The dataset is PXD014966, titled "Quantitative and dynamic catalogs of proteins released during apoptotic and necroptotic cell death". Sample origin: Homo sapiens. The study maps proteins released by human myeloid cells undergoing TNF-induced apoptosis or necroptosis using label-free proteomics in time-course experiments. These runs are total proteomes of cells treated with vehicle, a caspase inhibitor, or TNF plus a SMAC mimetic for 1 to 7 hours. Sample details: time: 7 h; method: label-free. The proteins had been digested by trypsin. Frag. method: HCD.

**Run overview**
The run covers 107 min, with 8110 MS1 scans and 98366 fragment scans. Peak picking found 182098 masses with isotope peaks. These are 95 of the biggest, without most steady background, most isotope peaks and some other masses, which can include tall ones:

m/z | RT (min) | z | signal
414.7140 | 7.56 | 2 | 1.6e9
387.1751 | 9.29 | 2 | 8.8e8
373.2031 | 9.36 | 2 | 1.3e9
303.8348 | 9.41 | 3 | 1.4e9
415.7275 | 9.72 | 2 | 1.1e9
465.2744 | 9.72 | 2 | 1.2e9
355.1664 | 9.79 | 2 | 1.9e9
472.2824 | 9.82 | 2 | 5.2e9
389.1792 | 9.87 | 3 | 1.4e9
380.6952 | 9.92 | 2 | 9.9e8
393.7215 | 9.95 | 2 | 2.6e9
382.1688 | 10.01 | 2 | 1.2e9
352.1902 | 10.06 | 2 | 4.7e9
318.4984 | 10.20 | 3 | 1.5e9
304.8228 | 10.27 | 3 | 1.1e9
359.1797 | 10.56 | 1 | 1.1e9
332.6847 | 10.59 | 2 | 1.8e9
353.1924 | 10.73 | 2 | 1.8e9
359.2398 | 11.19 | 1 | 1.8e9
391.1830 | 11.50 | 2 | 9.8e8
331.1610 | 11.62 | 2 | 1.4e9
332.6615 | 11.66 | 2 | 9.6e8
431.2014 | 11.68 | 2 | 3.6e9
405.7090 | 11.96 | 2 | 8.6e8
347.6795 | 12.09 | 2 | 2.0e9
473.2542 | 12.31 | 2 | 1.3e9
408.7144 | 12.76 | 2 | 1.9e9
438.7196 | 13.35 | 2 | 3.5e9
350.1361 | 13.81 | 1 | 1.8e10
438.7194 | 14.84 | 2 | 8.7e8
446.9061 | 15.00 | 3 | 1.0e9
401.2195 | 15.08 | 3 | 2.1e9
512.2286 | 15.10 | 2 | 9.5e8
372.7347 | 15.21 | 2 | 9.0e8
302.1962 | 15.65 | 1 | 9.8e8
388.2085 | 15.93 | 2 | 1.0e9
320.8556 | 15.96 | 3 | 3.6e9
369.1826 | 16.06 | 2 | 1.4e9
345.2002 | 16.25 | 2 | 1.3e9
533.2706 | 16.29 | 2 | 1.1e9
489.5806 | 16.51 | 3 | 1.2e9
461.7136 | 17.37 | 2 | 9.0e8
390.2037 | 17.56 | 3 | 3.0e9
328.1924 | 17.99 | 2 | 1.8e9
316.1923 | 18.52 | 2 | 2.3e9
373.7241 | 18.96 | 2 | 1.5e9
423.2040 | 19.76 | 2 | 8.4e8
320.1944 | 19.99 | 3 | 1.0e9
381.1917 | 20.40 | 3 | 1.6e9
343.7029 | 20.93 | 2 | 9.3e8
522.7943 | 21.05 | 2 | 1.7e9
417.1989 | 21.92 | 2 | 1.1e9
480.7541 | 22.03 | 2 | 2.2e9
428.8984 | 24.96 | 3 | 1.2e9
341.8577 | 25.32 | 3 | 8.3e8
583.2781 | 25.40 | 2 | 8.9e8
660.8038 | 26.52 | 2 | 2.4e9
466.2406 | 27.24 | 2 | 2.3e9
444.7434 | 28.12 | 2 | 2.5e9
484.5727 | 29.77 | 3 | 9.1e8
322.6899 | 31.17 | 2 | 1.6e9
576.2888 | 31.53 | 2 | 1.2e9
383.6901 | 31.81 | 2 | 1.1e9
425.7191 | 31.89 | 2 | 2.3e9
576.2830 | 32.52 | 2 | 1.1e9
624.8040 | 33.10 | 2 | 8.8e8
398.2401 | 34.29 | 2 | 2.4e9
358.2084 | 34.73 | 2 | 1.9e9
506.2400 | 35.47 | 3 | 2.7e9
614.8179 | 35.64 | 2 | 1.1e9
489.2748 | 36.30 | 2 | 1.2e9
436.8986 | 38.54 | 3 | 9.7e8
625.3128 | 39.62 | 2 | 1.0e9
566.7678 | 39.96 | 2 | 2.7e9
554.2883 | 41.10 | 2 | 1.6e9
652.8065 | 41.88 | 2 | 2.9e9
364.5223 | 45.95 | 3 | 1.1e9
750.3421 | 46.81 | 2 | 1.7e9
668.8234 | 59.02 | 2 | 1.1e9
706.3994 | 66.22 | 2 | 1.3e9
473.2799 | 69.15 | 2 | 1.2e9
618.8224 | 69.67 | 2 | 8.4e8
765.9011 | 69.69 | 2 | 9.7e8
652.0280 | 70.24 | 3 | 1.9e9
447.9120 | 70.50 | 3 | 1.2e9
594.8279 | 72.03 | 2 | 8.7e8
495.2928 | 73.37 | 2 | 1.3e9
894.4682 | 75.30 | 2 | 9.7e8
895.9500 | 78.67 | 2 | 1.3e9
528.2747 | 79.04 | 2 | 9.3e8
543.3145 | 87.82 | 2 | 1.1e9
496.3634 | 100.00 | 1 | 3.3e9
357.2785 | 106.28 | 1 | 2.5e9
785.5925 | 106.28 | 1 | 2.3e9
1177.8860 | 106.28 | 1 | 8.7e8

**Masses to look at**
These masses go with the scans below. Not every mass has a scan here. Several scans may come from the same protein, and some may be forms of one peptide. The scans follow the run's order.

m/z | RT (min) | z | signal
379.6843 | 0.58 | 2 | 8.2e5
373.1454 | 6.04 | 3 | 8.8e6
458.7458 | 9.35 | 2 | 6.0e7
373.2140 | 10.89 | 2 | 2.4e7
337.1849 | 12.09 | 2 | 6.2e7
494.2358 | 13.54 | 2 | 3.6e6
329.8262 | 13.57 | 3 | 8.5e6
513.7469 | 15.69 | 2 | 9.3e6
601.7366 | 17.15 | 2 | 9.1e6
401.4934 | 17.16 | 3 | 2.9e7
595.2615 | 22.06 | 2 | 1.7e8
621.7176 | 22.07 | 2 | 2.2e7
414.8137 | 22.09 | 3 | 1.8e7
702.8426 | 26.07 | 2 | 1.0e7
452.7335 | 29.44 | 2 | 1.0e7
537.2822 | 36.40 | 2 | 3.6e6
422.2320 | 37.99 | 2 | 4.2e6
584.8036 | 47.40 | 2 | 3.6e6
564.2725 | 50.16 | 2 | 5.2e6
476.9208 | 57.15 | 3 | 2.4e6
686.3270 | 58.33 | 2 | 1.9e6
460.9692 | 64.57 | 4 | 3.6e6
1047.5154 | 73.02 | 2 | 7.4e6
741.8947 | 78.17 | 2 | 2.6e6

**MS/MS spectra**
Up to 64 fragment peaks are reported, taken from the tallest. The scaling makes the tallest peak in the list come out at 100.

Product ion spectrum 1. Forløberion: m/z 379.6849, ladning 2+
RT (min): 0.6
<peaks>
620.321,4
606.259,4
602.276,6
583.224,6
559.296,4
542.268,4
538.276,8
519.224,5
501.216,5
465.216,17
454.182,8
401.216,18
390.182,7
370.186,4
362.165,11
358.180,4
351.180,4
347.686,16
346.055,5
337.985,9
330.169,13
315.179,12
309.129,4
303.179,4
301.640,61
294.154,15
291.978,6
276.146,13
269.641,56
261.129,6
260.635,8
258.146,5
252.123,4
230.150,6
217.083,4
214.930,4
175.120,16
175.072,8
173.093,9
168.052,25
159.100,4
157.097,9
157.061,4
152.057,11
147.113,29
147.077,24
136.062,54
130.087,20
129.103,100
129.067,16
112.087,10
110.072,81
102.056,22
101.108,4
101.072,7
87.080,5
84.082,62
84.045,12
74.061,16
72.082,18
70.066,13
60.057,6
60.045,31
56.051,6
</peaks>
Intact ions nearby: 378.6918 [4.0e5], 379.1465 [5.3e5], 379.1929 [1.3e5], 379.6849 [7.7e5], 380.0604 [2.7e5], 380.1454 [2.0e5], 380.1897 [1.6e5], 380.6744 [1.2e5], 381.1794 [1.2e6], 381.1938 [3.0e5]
What each peak is:
72.082,V immonium
84.082,K-NH3 immonium
101.108,K immonium
110.072,H immonium
129.103,a2
130.087,y1-NH3
147.113,y1
157.097,b2
230.150,y2-CH4SO
269.641,y5-CH4SO^2
276.146,b3-H2O
294.154,b3
301.640,y5^2
309.129,int. HGN
347.686,parent-CH4SO^2
351.180,b4
390.182,y3-H2O
401.216,y4-CH4SO
465.216,b5
538.276,y5-CH4SO
602.276,y5
Possible sequences:
- GVHGNM[Oxidation]K (near certain)

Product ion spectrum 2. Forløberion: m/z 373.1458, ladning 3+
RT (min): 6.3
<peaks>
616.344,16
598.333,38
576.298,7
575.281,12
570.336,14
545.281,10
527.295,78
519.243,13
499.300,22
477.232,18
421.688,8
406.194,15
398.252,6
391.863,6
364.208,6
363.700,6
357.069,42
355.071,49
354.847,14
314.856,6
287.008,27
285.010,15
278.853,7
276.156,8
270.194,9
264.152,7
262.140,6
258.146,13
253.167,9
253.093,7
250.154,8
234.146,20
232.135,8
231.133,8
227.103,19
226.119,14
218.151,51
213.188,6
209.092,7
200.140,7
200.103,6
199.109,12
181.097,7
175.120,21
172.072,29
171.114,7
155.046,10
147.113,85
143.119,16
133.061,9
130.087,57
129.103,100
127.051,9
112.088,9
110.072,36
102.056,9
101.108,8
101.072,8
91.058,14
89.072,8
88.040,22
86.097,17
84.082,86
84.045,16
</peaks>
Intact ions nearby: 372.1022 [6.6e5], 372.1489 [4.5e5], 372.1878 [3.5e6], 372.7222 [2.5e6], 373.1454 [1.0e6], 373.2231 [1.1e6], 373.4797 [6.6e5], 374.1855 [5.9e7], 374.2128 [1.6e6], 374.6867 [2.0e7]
What each peak is: nothing assigned
Possible sequences: no peptide assigned

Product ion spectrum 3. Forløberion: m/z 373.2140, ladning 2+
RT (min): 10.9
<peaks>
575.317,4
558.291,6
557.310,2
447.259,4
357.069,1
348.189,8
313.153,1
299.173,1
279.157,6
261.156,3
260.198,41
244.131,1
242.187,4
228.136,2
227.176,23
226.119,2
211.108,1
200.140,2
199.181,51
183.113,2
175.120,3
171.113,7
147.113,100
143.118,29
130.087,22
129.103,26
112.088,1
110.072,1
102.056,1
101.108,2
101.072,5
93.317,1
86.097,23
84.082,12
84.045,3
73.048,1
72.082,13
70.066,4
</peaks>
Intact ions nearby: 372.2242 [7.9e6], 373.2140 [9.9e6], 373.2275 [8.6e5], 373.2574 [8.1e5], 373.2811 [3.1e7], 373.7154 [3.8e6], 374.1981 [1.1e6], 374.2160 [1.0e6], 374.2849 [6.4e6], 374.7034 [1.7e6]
What each peak is:
72.082,V immonium
84.045,Q-NH3 immonium
84.082,K-NH3 immonium
101.072,Q immonium
101.108,K immonium
129.103,y1-H2O
130.087,y1-NH3
143.118,a2
147.113,y1
171.113,b2
200.140,int. VQ-CO
228.136,int. VQ
244.131,y2-NH3
261.156,y2
279.157,y5-H2O^2
299.173,b3
348.189,y3
447.259,y4
557.310,y5-H2O
558.291,y5-NH3
575.317,y5
Possible sequences:
- AVQVSNK (near certain)

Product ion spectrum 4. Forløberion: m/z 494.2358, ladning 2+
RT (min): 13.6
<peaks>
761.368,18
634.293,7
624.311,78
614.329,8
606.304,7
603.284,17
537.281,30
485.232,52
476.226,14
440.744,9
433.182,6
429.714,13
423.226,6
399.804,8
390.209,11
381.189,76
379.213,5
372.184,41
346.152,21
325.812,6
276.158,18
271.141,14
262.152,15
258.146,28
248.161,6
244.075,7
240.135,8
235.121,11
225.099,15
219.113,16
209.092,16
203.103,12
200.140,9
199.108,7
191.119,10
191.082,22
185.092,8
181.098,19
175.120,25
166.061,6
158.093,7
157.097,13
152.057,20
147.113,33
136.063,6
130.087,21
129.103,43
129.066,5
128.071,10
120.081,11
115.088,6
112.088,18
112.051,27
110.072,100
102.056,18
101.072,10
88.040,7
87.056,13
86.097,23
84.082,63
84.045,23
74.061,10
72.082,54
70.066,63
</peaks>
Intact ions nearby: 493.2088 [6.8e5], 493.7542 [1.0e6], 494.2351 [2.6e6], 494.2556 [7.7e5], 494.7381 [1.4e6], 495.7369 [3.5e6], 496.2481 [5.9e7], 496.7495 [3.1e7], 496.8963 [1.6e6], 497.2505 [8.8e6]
What each peak is:
70.066,P immonium
84.045,E-H2O immonium
101.072,Q immonium
102.056,a1
110.072,H immonium
112.088,R-NH3 immonium
120.081,F immonium
158.093,y1-NH3
175.120,y1
199.108,a2
209.092,b2-H2O
225.099,int. HS
235.121,int. PH
262.152,y2
346.152,b3-H2O
372.184,y6-H2O^2
381.189,y6^2
390.209,y3
429.714,y7^2
433.182,b4-H2O
485.232,parent-H2O^2
537.281,y4
606.304,y5-H2O
624.311,y5
761.368,y6
Possible sequences:
- EPHSFQSR (near certain)

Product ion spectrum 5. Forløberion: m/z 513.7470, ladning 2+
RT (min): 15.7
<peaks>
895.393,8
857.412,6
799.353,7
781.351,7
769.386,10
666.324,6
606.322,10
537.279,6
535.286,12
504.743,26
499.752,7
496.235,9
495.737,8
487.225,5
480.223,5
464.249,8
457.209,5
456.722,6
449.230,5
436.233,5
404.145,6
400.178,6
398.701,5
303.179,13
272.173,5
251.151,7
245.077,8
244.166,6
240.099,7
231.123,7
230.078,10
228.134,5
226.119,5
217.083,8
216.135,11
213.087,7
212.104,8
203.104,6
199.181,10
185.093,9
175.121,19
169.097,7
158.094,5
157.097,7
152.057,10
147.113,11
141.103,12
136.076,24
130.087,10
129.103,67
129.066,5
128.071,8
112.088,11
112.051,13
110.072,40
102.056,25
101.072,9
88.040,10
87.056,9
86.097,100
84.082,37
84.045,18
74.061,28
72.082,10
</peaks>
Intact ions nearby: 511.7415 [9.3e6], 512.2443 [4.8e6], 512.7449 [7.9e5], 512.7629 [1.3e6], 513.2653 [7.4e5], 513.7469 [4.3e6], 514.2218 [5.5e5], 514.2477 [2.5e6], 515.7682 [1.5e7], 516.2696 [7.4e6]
What each peak is:
74.061,T immonium
84.045,E-H2O immonium
101.072,a1
102.056,E immonium
112.088,R-NH3 immonium
136.076,Y immonium
158.094,y1-NH3
175.121,y1
240.099,b2-H2O
404.145,b3-NH3
464.249,y4
504.743,parent-H2O^2
535.286,y5
606.322,y6
769.386,y7
Possible sequences:
- QEYAATTSR (near certain)

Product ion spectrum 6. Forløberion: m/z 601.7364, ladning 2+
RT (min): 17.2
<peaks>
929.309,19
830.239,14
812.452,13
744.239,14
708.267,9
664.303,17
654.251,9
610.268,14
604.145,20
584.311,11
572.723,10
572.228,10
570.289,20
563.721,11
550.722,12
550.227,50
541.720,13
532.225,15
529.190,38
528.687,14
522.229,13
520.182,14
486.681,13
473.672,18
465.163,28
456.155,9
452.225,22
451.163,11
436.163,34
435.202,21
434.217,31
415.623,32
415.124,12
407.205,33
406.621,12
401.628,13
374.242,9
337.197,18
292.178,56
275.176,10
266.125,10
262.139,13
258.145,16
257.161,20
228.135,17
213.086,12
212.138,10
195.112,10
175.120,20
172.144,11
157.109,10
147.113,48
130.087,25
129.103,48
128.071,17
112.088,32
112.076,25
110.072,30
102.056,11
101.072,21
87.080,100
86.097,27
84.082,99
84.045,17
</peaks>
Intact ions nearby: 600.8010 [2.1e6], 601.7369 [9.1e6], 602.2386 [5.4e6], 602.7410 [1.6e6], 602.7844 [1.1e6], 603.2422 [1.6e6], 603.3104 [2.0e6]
What each peak is:
84.045,Q-NH3 immonium
84.082,K-NH3 immonium
101.072,Q immonium
112.088,R-NH3 immonium
129.103,y1-H2O
130.087,y1-NH3
147.113,y1
257.161,y2-H2O
258.145,y2-NH3
275.176,y2
292.178,a2
374.242,y3
407.205,a3
415.124,b6^2
435.202,b3
520.182,b8-NH3^2
528.687,b8^2
532.225,b4-H2O
550.227,b4
Possible sequences:
- RYDDPEVQK + an iron(III) ion in place of three protons (+52.911 Da) (site open) (very likely)

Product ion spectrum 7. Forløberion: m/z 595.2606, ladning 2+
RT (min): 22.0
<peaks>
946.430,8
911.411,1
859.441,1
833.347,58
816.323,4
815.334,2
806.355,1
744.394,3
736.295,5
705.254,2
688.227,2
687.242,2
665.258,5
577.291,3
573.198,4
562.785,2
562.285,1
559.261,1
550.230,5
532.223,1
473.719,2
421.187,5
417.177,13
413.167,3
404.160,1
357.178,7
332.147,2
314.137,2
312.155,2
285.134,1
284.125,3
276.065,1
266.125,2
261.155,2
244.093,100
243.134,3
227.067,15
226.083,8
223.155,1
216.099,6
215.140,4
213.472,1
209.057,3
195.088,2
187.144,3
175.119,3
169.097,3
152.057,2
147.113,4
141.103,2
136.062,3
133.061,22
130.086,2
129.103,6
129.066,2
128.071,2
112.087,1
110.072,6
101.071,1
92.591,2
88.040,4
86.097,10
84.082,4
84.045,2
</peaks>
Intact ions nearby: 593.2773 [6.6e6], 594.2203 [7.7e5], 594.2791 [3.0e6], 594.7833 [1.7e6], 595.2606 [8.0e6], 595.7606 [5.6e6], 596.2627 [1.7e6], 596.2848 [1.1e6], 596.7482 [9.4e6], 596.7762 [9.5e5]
What each peak is:
84.045,E-H2O immonium
84.082,K-NH3 immonium
86.097,L/I immonium
88.040,a1
101.071,Q immonium
129.103,y1-H2O
130.086,y1-NH3
141.103,int. PA-CO
147.113,y1
169.097,int. PA
216.099,a2
226.083,b2-H2O
227.067,b2-NH3
244.093,b2
261.155,y2
284.125,int. PAD
357.178,b3
404.160,y3-NH3
413.167,int. PADE
417.177,y7^2
421.187,y3
473.719,y8^2
532.223,y4-H2O
550.230,y4
573.198,int. PADEC[Carbamidomethyl]
665.258,y5
687.242,int. PADEC[Carbamidomethyl]N
736.295,y6
815.334,y7-H2O
816.323,y7-NH3
833.347,y7
946.430,y8
Possible sequences:
- DQLPADEC[Carbamidomethyl]NK (near certain)

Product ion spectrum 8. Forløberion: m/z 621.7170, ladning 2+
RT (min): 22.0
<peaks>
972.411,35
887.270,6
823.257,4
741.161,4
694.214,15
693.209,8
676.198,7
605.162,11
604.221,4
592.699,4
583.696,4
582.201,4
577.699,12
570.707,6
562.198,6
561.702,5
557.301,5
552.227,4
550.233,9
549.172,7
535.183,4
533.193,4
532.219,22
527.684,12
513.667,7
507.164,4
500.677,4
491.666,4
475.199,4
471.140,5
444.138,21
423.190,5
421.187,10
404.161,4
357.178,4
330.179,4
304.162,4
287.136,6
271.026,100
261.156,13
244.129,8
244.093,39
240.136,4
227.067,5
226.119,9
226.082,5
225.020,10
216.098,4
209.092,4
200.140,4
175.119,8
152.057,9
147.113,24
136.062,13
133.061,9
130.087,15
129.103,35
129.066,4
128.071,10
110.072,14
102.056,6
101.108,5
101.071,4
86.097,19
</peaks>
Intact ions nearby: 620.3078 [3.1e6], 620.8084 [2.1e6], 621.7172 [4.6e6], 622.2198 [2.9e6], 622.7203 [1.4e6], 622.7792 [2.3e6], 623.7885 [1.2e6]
Compared with scan 7, the neutral mass is about 52.91 Da heavier. Recurring here: scan 7's b2, b3, y1, y2, y3 and y4.
What each peak is:
86.097,L/I immonium
101.071,Q immonium
101.108,K immonium
102.056,E immonium
129.103,y1-H2O
130.087,y1-NH3
147.113,y1
216.098,a2
226.082,b2-H2O
227.067,b2-NH3
244.093,b2
244.129,y2-NH3
261.156,y2
357.178,b3
404.161,y3-NH3
421.187,y3
491.666,y8-NH3^2
532.219,y4-H2O
550.233,y4
693.209,b6
Possible sequences:
- DQLPADEC[Carbamidomethyl]NK plus an iron(III) ion in place of three protons (+52.911 Da), site not determined (very likely)

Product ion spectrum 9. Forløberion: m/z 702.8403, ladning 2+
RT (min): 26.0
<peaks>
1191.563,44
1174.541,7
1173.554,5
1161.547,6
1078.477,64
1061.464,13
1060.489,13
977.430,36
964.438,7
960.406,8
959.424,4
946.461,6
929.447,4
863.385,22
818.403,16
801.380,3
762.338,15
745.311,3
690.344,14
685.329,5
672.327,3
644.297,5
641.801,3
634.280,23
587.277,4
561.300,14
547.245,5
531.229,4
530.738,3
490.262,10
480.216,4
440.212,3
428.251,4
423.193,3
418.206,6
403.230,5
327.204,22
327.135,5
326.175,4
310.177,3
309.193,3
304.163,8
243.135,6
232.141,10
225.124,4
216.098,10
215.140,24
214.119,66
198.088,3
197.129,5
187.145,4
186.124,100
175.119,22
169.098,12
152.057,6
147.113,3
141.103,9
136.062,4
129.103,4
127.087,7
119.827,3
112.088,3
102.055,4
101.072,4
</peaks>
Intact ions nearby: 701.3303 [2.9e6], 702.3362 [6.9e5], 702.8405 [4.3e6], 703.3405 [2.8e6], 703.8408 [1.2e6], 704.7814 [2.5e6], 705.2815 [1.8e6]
What each peak is:
101.072,Q immonium
102.055,E immonium
112.088,R-NH3 immonium
175.119,y1
186.124,a2
187.145,int. LT-CO
197.129,int. LT-H2O
198.088,int. TN-H2O
214.119,b2
215.140,int. LT
216.098,int. TN
304.163,y2
309.193,b3-H2O
310.177,b3-NH3
327.204,b3
418.206,y3
423.193,y7-H2O^2
428.251,b4
480.216,y8-H2O^2
530.738,y9-H2O^2
531.229,y9-NH3^2
547.245,y4
587.277,y10-H2O^2
634.280,y5
745.311,y6-NH3
762.338,y6
863.385,y7
959.424,y8-H2O
960.406,y8-NH3
977.430,y8
1078.477,y9
1173.554,y10-H2O
1174.541,y10-NH3
1191.563,y10
Possible sequences:
- NVLTNTQSENER (near certain)
Apparently also in the isolation window: ELTNQQEASVER (2+), giving b2 243.135, y3 403.230, y4 490.262, y5 561.300, y6 690.344, y7 818.403, y8 946.461, y10 1161.547

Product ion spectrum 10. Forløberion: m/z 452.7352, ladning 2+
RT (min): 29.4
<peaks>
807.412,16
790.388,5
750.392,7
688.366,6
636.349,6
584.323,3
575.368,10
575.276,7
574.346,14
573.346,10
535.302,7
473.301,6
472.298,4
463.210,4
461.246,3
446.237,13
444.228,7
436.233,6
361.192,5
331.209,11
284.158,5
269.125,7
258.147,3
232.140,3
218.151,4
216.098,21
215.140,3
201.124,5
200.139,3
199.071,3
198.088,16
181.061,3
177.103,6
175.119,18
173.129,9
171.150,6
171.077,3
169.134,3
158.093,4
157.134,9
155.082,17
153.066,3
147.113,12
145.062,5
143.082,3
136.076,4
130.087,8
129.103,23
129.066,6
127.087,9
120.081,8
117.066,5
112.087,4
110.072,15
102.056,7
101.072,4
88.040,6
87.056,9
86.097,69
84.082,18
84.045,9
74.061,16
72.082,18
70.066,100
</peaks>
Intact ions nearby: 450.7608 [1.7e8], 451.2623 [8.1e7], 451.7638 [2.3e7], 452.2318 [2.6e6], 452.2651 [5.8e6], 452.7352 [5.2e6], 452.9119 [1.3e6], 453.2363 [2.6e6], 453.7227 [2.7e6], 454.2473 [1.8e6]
What each peak is:
70.066,P immonium
72.082,V immonium
74.061,T immonium
87.056,N immonium
112.087,R-NH3 immonium
120.081,F immonium
127.087,a2
155.082,b2
158.093,y1-NH3
175.119,y1
269.125,b3
436.233,y3
444.228,parent-NH3^2
535.302,y4
636.349,y5
750.392,y6
790.388,y7-NH3
807.412,y7
Possible sequences:
- PGNTVNFR (near certain)

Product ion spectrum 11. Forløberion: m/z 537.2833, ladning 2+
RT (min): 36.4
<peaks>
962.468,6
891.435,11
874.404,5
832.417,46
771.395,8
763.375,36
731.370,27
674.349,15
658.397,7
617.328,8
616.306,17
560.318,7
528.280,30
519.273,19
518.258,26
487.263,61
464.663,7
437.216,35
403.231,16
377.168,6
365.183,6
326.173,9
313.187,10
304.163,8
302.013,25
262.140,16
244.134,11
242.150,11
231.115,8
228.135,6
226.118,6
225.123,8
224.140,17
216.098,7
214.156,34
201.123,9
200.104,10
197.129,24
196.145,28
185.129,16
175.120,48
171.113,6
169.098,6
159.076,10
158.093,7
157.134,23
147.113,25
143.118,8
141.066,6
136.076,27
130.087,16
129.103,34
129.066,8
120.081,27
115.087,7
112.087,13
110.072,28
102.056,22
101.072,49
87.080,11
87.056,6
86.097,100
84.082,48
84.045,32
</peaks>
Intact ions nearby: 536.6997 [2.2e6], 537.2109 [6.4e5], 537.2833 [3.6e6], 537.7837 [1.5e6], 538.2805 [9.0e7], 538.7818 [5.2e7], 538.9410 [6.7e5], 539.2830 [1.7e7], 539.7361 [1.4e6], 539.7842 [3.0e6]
What each peak is:
84.045,E-H2O immonium
86.097,L/I immonium
101.072,a1
102.056,E immonium
112.087,R-NH3 immonium
158.093,y1-NH3
175.120,y1
214.156,a2
216.098,int. TGG
224.140,b2-H2O
225.123,b2-NH3
242.150,b2
304.163,y2
326.173,b3-NH3
403.231,y3
518.258,y4
528.280,parent-H2O^2
617.328,y5
674.349,y6
731.370,y7
832.417,y8
Possible sequences:
- QLTGGVDVER (near certain)
Apparently also in the isolation window: LAQFEPSQR (2+), giving b2 185.129, b3 313.187, y4 487.263, y5 616.306, y6 763.375, y7 891.435, y8 962.468

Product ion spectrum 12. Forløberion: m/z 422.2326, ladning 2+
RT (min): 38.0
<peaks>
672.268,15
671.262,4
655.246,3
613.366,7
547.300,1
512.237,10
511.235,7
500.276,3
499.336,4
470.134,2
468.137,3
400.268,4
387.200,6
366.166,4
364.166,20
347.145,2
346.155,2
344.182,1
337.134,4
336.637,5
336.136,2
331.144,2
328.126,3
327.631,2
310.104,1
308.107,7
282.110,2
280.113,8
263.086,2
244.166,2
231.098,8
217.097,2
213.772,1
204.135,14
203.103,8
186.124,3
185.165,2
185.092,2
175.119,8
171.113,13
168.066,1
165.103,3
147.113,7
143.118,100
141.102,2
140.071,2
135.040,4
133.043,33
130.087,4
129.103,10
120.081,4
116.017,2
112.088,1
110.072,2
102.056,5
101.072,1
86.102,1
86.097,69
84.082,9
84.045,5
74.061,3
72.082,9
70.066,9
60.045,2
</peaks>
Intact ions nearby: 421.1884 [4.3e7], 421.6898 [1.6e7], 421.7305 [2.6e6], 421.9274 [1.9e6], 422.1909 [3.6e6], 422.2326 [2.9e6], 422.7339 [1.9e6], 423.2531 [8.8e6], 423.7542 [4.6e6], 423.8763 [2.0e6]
What each peak is:
70.066,P immonium
74.061,a1
84.045,E-H2O immonium
86.097,L/I immonium
102.056,E immonium
112.088,R-NH3 immonium
175.119,y1
203.103,a2
231.098,b2
344.182,b3
387.200,y3
613.366,y5
Possible sequences:
- TEIIPDR (very likely)
Apparently also in the isolation window: GLC[Carbamidomethyl]FC[Carbamidomethyl]GK (2+), giving y1 147.113, b2 171.113, y2 204.135, b3 331.144, y3 364.166, y4 511.235, y5 671.262

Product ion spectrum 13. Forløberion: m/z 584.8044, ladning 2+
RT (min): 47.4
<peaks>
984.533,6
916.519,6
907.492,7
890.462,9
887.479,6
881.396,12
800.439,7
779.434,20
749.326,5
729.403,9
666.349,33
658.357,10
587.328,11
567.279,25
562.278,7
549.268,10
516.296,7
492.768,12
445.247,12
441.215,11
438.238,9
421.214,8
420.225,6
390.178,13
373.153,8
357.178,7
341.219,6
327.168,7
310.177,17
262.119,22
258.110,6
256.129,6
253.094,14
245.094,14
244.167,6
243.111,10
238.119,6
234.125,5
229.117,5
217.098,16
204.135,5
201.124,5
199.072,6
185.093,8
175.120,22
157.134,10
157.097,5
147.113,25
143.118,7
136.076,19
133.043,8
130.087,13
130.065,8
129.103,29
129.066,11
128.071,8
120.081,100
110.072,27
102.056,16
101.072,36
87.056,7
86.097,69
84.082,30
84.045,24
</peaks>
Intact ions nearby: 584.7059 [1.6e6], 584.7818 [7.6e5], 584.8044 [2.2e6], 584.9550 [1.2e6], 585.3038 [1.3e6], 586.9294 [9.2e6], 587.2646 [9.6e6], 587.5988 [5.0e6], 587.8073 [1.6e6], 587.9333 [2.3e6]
What each peak is:
84.045,E-H2O immonium
84.082,K-NH3 immonium
86.097,L/I immonium
87.056,N immonium
101.072,Q immonium
102.056,E immonium
120.081,F immonium
129.103,y1-H2O
130.087,y1-NH3
136.076,Y immonium
147.113,y1
234.125,a2
243.111,int. NQ
245.094,b2-NH3
258.110,int. EQ
262.119,b2
310.177,y2
341.219,int. QLV
357.178,int. VEQ
373.153,b3-NH3
390.178,b3
420.225,y3-H2O
421.214,y3-NH3
438.238,y3
445.247,y7-H2O^2
549.268,y4-H2O
567.279,y4
666.349,y5
779.434,y6
890.462,y7-NH3
907.492,y7
Possible sequences:
- FNQLVEQYK (near certain)

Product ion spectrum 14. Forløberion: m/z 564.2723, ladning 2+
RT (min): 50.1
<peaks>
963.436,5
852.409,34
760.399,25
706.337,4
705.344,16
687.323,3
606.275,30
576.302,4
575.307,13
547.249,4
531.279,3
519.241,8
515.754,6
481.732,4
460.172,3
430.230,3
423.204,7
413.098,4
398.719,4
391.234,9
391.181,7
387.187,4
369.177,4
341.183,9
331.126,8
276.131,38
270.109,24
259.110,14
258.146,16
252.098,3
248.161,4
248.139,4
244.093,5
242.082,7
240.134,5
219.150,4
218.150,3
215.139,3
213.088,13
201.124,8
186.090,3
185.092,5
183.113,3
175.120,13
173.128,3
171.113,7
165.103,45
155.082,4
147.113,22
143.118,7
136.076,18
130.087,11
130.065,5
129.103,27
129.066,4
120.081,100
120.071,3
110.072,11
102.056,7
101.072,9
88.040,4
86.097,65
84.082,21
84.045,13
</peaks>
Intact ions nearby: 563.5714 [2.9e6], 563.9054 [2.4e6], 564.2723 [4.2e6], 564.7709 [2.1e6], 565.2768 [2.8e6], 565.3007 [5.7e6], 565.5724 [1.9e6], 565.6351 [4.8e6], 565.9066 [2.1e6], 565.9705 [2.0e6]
What each peak is:
84.045,E-H2O immonium
84.082,K-NH3 immonium
88.040,D immonium
101.072,Q immonium
102.056,E immonium
120.081,F immonium
129.066,int. GA
129.103,y1-H2O
130.087,y1-NH3
147.113,y1
244.093,int. GAD
248.139,a2
258.146,y2-H2O
259.110,b2-NH3
276.131,b2
331.126,int. SGAD
391.181,y3
423.204,b3
481.732,y9-H2O^2
519.241,y5
606.275,y6
705.344,y7
852.409,y8
Possible sequences:
- FQFVSGADEK (near certain)

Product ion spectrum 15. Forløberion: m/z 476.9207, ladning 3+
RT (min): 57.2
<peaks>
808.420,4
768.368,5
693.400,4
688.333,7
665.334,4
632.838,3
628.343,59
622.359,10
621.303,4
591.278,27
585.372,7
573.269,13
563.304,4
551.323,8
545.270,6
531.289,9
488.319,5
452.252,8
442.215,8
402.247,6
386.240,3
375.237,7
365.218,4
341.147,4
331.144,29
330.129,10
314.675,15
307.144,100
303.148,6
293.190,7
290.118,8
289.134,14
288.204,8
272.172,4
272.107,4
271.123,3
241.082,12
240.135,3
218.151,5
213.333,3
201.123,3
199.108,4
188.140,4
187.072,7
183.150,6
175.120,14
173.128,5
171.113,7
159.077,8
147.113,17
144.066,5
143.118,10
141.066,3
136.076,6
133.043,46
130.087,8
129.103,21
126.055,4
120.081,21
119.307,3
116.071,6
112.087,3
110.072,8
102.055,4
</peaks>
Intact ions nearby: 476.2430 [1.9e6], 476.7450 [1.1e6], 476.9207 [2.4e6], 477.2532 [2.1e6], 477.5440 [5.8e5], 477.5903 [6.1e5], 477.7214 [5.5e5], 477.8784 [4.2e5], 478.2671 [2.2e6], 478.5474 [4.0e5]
What each peak is:
102.055,E immonium
112.087,R-NH3 immonium
120.081,F immonium
175.120,y1
288.204,y2
314.675,y5^2
341.147,int. PEN
402.247,y3
531.289,y4
573.269,b5-H2O
591.278,b5
628.343,y5
688.333,b6
Possible sequences:
- KFEADPLPENIR (near certain)

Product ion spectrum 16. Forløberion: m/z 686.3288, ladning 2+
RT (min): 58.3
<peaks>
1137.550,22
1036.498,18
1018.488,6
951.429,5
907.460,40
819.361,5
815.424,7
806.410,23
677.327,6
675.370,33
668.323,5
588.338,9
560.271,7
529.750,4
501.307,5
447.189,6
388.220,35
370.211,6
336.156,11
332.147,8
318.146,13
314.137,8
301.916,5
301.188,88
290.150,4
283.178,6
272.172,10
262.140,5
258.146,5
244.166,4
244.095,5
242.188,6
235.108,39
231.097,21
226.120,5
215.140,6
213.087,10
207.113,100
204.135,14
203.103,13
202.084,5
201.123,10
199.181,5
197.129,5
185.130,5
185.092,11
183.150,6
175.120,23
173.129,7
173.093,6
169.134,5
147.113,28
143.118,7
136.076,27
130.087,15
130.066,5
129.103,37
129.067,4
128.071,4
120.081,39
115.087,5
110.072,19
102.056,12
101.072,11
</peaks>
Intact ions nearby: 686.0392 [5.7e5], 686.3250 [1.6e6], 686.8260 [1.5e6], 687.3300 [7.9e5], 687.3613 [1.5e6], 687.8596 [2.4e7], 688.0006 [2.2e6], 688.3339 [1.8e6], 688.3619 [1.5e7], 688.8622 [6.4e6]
What each peak is:
102.056,E immonium
120.081,F immonium
129.103,y1-H2O
130.087,y1-NH3
147.113,y1
173.129,int. SL-CO
185.092,int. SP
201.123,int. SL
203.103,int. TE-CO
204.135,y2
207.113,a2
213.087,int. TE-H2O
231.097,int. TE
235.108,b2
283.178,y3-H2O
301.188,y3
314.137,int. TET-H2O
318.146,b3-H2O
332.147,int. TET
336.156,b3
370.211,y4-H2O
388.220,y4
447.189,b4-H2O
501.307,y5
560.271,y11-H2O^2
588.338,y6
675.370,y7
677.327,parent-H2O^2
806.410,y8
907.460,y9
1018.488,y10-H2O
1036.498,y10
1137.550,y11
Possible sequences:
- SFTETMSSLSPGK (near certain)

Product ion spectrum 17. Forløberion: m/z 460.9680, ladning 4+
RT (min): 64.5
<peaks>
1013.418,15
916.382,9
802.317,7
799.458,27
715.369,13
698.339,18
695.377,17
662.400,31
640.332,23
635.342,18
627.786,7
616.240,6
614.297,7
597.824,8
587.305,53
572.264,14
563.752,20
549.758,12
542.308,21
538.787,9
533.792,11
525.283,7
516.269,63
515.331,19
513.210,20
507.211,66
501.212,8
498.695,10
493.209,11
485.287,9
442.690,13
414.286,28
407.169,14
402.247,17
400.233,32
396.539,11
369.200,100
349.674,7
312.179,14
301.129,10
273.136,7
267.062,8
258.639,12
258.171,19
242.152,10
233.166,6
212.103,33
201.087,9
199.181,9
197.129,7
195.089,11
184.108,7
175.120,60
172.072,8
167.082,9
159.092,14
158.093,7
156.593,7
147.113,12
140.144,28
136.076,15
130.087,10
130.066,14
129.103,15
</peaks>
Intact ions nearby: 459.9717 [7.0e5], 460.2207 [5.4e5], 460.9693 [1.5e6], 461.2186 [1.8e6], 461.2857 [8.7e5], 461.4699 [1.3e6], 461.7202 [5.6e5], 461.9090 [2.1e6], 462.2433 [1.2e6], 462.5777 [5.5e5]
What each peak is:
136.076,Y immonium
156.593,y2^2
158.093,y1-NH3
159.092,W immonium
175.120,y1
184.108,a2
195.089,int. GH
201.087,int. AE
212.103,b2
242.152,int. IQ
258.639,y4^2
273.136,int. NW-CO
301.129,int. NW
312.179,y2
349.674,y6-NH3^2
369.200,y3
407.169,b6^2
442.690,b7^2
498.695,b8-NH3^2
501.212,int. YHAE
507.211,b8^2
513.210,b4
516.269,y4
563.752,b9^2
587.305,y5
627.786,b10^2
698.339,y6-NH3
715.369,y6
1013.418,b8
Possible sequences:
- PNWDYHAEIQAFGHR (near certain)

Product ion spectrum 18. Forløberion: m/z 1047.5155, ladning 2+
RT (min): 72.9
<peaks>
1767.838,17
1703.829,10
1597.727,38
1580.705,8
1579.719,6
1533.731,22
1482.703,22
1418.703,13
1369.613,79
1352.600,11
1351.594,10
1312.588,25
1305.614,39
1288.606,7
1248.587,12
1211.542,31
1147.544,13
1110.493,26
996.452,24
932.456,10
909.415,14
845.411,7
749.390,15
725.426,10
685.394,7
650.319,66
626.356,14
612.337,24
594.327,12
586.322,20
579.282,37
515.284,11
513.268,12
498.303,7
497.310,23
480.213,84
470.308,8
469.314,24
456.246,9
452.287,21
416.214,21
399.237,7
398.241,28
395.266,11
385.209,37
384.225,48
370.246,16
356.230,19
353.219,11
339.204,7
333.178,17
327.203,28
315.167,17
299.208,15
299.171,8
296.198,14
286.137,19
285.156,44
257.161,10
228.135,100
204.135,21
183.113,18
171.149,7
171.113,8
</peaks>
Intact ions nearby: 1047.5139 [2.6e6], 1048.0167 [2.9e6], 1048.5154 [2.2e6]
What each peak is:
171.113,int. AV
204.135,y2
228.135,b3
299.208,a4
315.167,y3-H2O
327.203,b4
333.178,y3
356.230,a5
384.225,b5
385.209,int. VGID
416.214,y4-CH4SO
469.314,a6
480.213,y4
497.310,b6
515.284,y5-CH4SO
579.282,y5
586.322,y6-CH4SO
594.327,b7-H2O
612.337,b7
650.319,y6
685.394,y7-CH4SO
725.426,b8
749.390,y7
909.415,y8
932.456,y9-CH4SO
996.452,y9
1110.493,y10
1147.544,y11-CH4SO
1211.542,y11
1248.587,y12-CH4SO
1305.614,y13-CH4SO
1312.588,y12
1351.594,y13-H2O
1352.600,y13-H2O M+1
1369.613,y13
1418.703,y14-CH4SO
1482.703,y14
1533.731,y15-CH4SO
1579.719,y15-H2O
1580.705,y15-NH3
1597.727,y15
1703.829,y17-CH4SO
1767.838,y17
Possible sequences:
- GAVVGIDLGTTNSC[Carbamidomethyl]VAVM[Oxidation]EGK (near certain)

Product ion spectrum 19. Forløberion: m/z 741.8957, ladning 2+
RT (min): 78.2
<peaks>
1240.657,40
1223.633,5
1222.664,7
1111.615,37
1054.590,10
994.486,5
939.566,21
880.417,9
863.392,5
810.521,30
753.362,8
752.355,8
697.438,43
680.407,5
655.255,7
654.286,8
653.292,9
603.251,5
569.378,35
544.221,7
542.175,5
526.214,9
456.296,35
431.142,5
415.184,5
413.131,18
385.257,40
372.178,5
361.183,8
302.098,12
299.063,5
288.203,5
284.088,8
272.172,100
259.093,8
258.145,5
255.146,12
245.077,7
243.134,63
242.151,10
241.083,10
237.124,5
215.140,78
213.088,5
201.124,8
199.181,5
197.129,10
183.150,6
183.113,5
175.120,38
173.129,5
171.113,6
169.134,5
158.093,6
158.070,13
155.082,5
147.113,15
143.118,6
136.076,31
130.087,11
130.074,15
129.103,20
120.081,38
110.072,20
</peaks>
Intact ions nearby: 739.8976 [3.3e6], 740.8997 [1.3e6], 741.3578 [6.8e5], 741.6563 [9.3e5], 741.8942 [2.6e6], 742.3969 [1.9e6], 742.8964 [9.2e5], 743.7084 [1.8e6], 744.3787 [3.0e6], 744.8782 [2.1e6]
What each peak is:
158.093,y1-NH3
175.120,y1
215.140,a2
241.083,int. EE-H2O
242.151,int. LQ
243.134,b2
245.077,int. DE
255.146,y2-NH3
259.093,int. EE
272.172,y2
284.088,int. EGD-H2O
302.098,int. EGD
372.178,b3
385.257,y3
415.184,int. GDEL
431.142,int. EEGD
456.296,y4
526.214,b5-H2O
544.221,b5
569.378,y5
655.255,b6-H2O
680.407,y6-NH3
697.438,y6
810.521,y7
939.566,y8
1054.590,y9
1111.615,y10
1223.633,y11-NH3
1240.657,y11
Possible sequences:
- LEEGDELQLAIPR (near certain)

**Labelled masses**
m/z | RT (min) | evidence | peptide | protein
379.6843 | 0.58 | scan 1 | GVHGNM[Oxidation]K | RBM28
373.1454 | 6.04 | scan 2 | no label | -
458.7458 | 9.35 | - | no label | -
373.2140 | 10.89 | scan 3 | AVQVSNK | RBM28
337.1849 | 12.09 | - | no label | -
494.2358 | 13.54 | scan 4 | EPHSFQSR | MYG1
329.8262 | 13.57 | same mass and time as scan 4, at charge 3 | EPHSFQSR | MYG1
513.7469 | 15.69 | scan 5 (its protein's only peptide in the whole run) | QEYAATTSR | SLAIN2 (rests on one peptide)
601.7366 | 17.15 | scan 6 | RYDDPEVQK + an iron(III) ion in place of three protons (+52.911 Da) (site open) | HSPA9
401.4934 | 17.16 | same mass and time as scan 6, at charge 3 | RYDDPEVQK with an iron(III) ion in place of three protons (+52.911 Da); the site is not settled | HSPA9
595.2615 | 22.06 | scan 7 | DQLPADEC[Carbamidomethyl]NK | HSPA9
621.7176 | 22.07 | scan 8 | DQLPADEC[Carbamidomethyl]NK and an iron(III) ion in place of three protons (+52.911 Da), position not fixed by the fragments | HSPA9
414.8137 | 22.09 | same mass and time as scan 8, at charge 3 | DQLPADEC[Carbamidomethyl]NK and an iron(III) ion in place of three protons (+52.911 Da), position not fixed by the fragments | HSPA9
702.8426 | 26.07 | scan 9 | NVLTNTQSENER | BICD2
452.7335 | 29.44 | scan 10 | PGNTVNFR | EIF4G3
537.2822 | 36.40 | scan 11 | QLTGGVDVER | EIF4G3
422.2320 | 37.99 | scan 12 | TEIIPDR | PCYT2
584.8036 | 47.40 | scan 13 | FNQLVEQYK | RBM28
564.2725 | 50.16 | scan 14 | FQFVSGADEK | ELP2
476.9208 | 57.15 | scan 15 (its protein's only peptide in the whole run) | KFEADPLPENIR | PI4K2B (rests on one peptide)
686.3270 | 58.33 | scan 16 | SFTETMSSLSPGK | MYG1
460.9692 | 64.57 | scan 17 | PNWDYHAEIQAFGHR | MRPL44
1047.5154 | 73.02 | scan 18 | GAVVGIDLGTTNSC[Carbamidomethyl]VAVM[Oxidation]EGK | HSPA9
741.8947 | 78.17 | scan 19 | LEEGDELQLAIPR | TNFSF13B

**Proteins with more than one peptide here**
- Scans 1, 3 and 13: 3 peptides of RNA-binding protein 28 (RBM28, Q9NW13). These scans cover residues 316-322, 530-536 and 730-738 of its 759 residues.
- Scans 4 and 16: 2 peptides of MYG1 exonuclease (MYG1, Q9HB07). These scans cover residues 111-123 and 309-316 of its 376 residues.
- Scans 6, 7, 8 and 18: 3 peptides of Stress-70 protein, mitochondrial (HSPA9, P38646). These scans cover residues 53-73, 127-135 and 601-610 of its 679 residues.
- Scans 10 and 11: 2 peptides of Eukaryotic translation initiation factor 4 gamma 3 (EIF4G3, O43432). These scans cover residues 827-834 and 1179-1188 of its 1585 residues.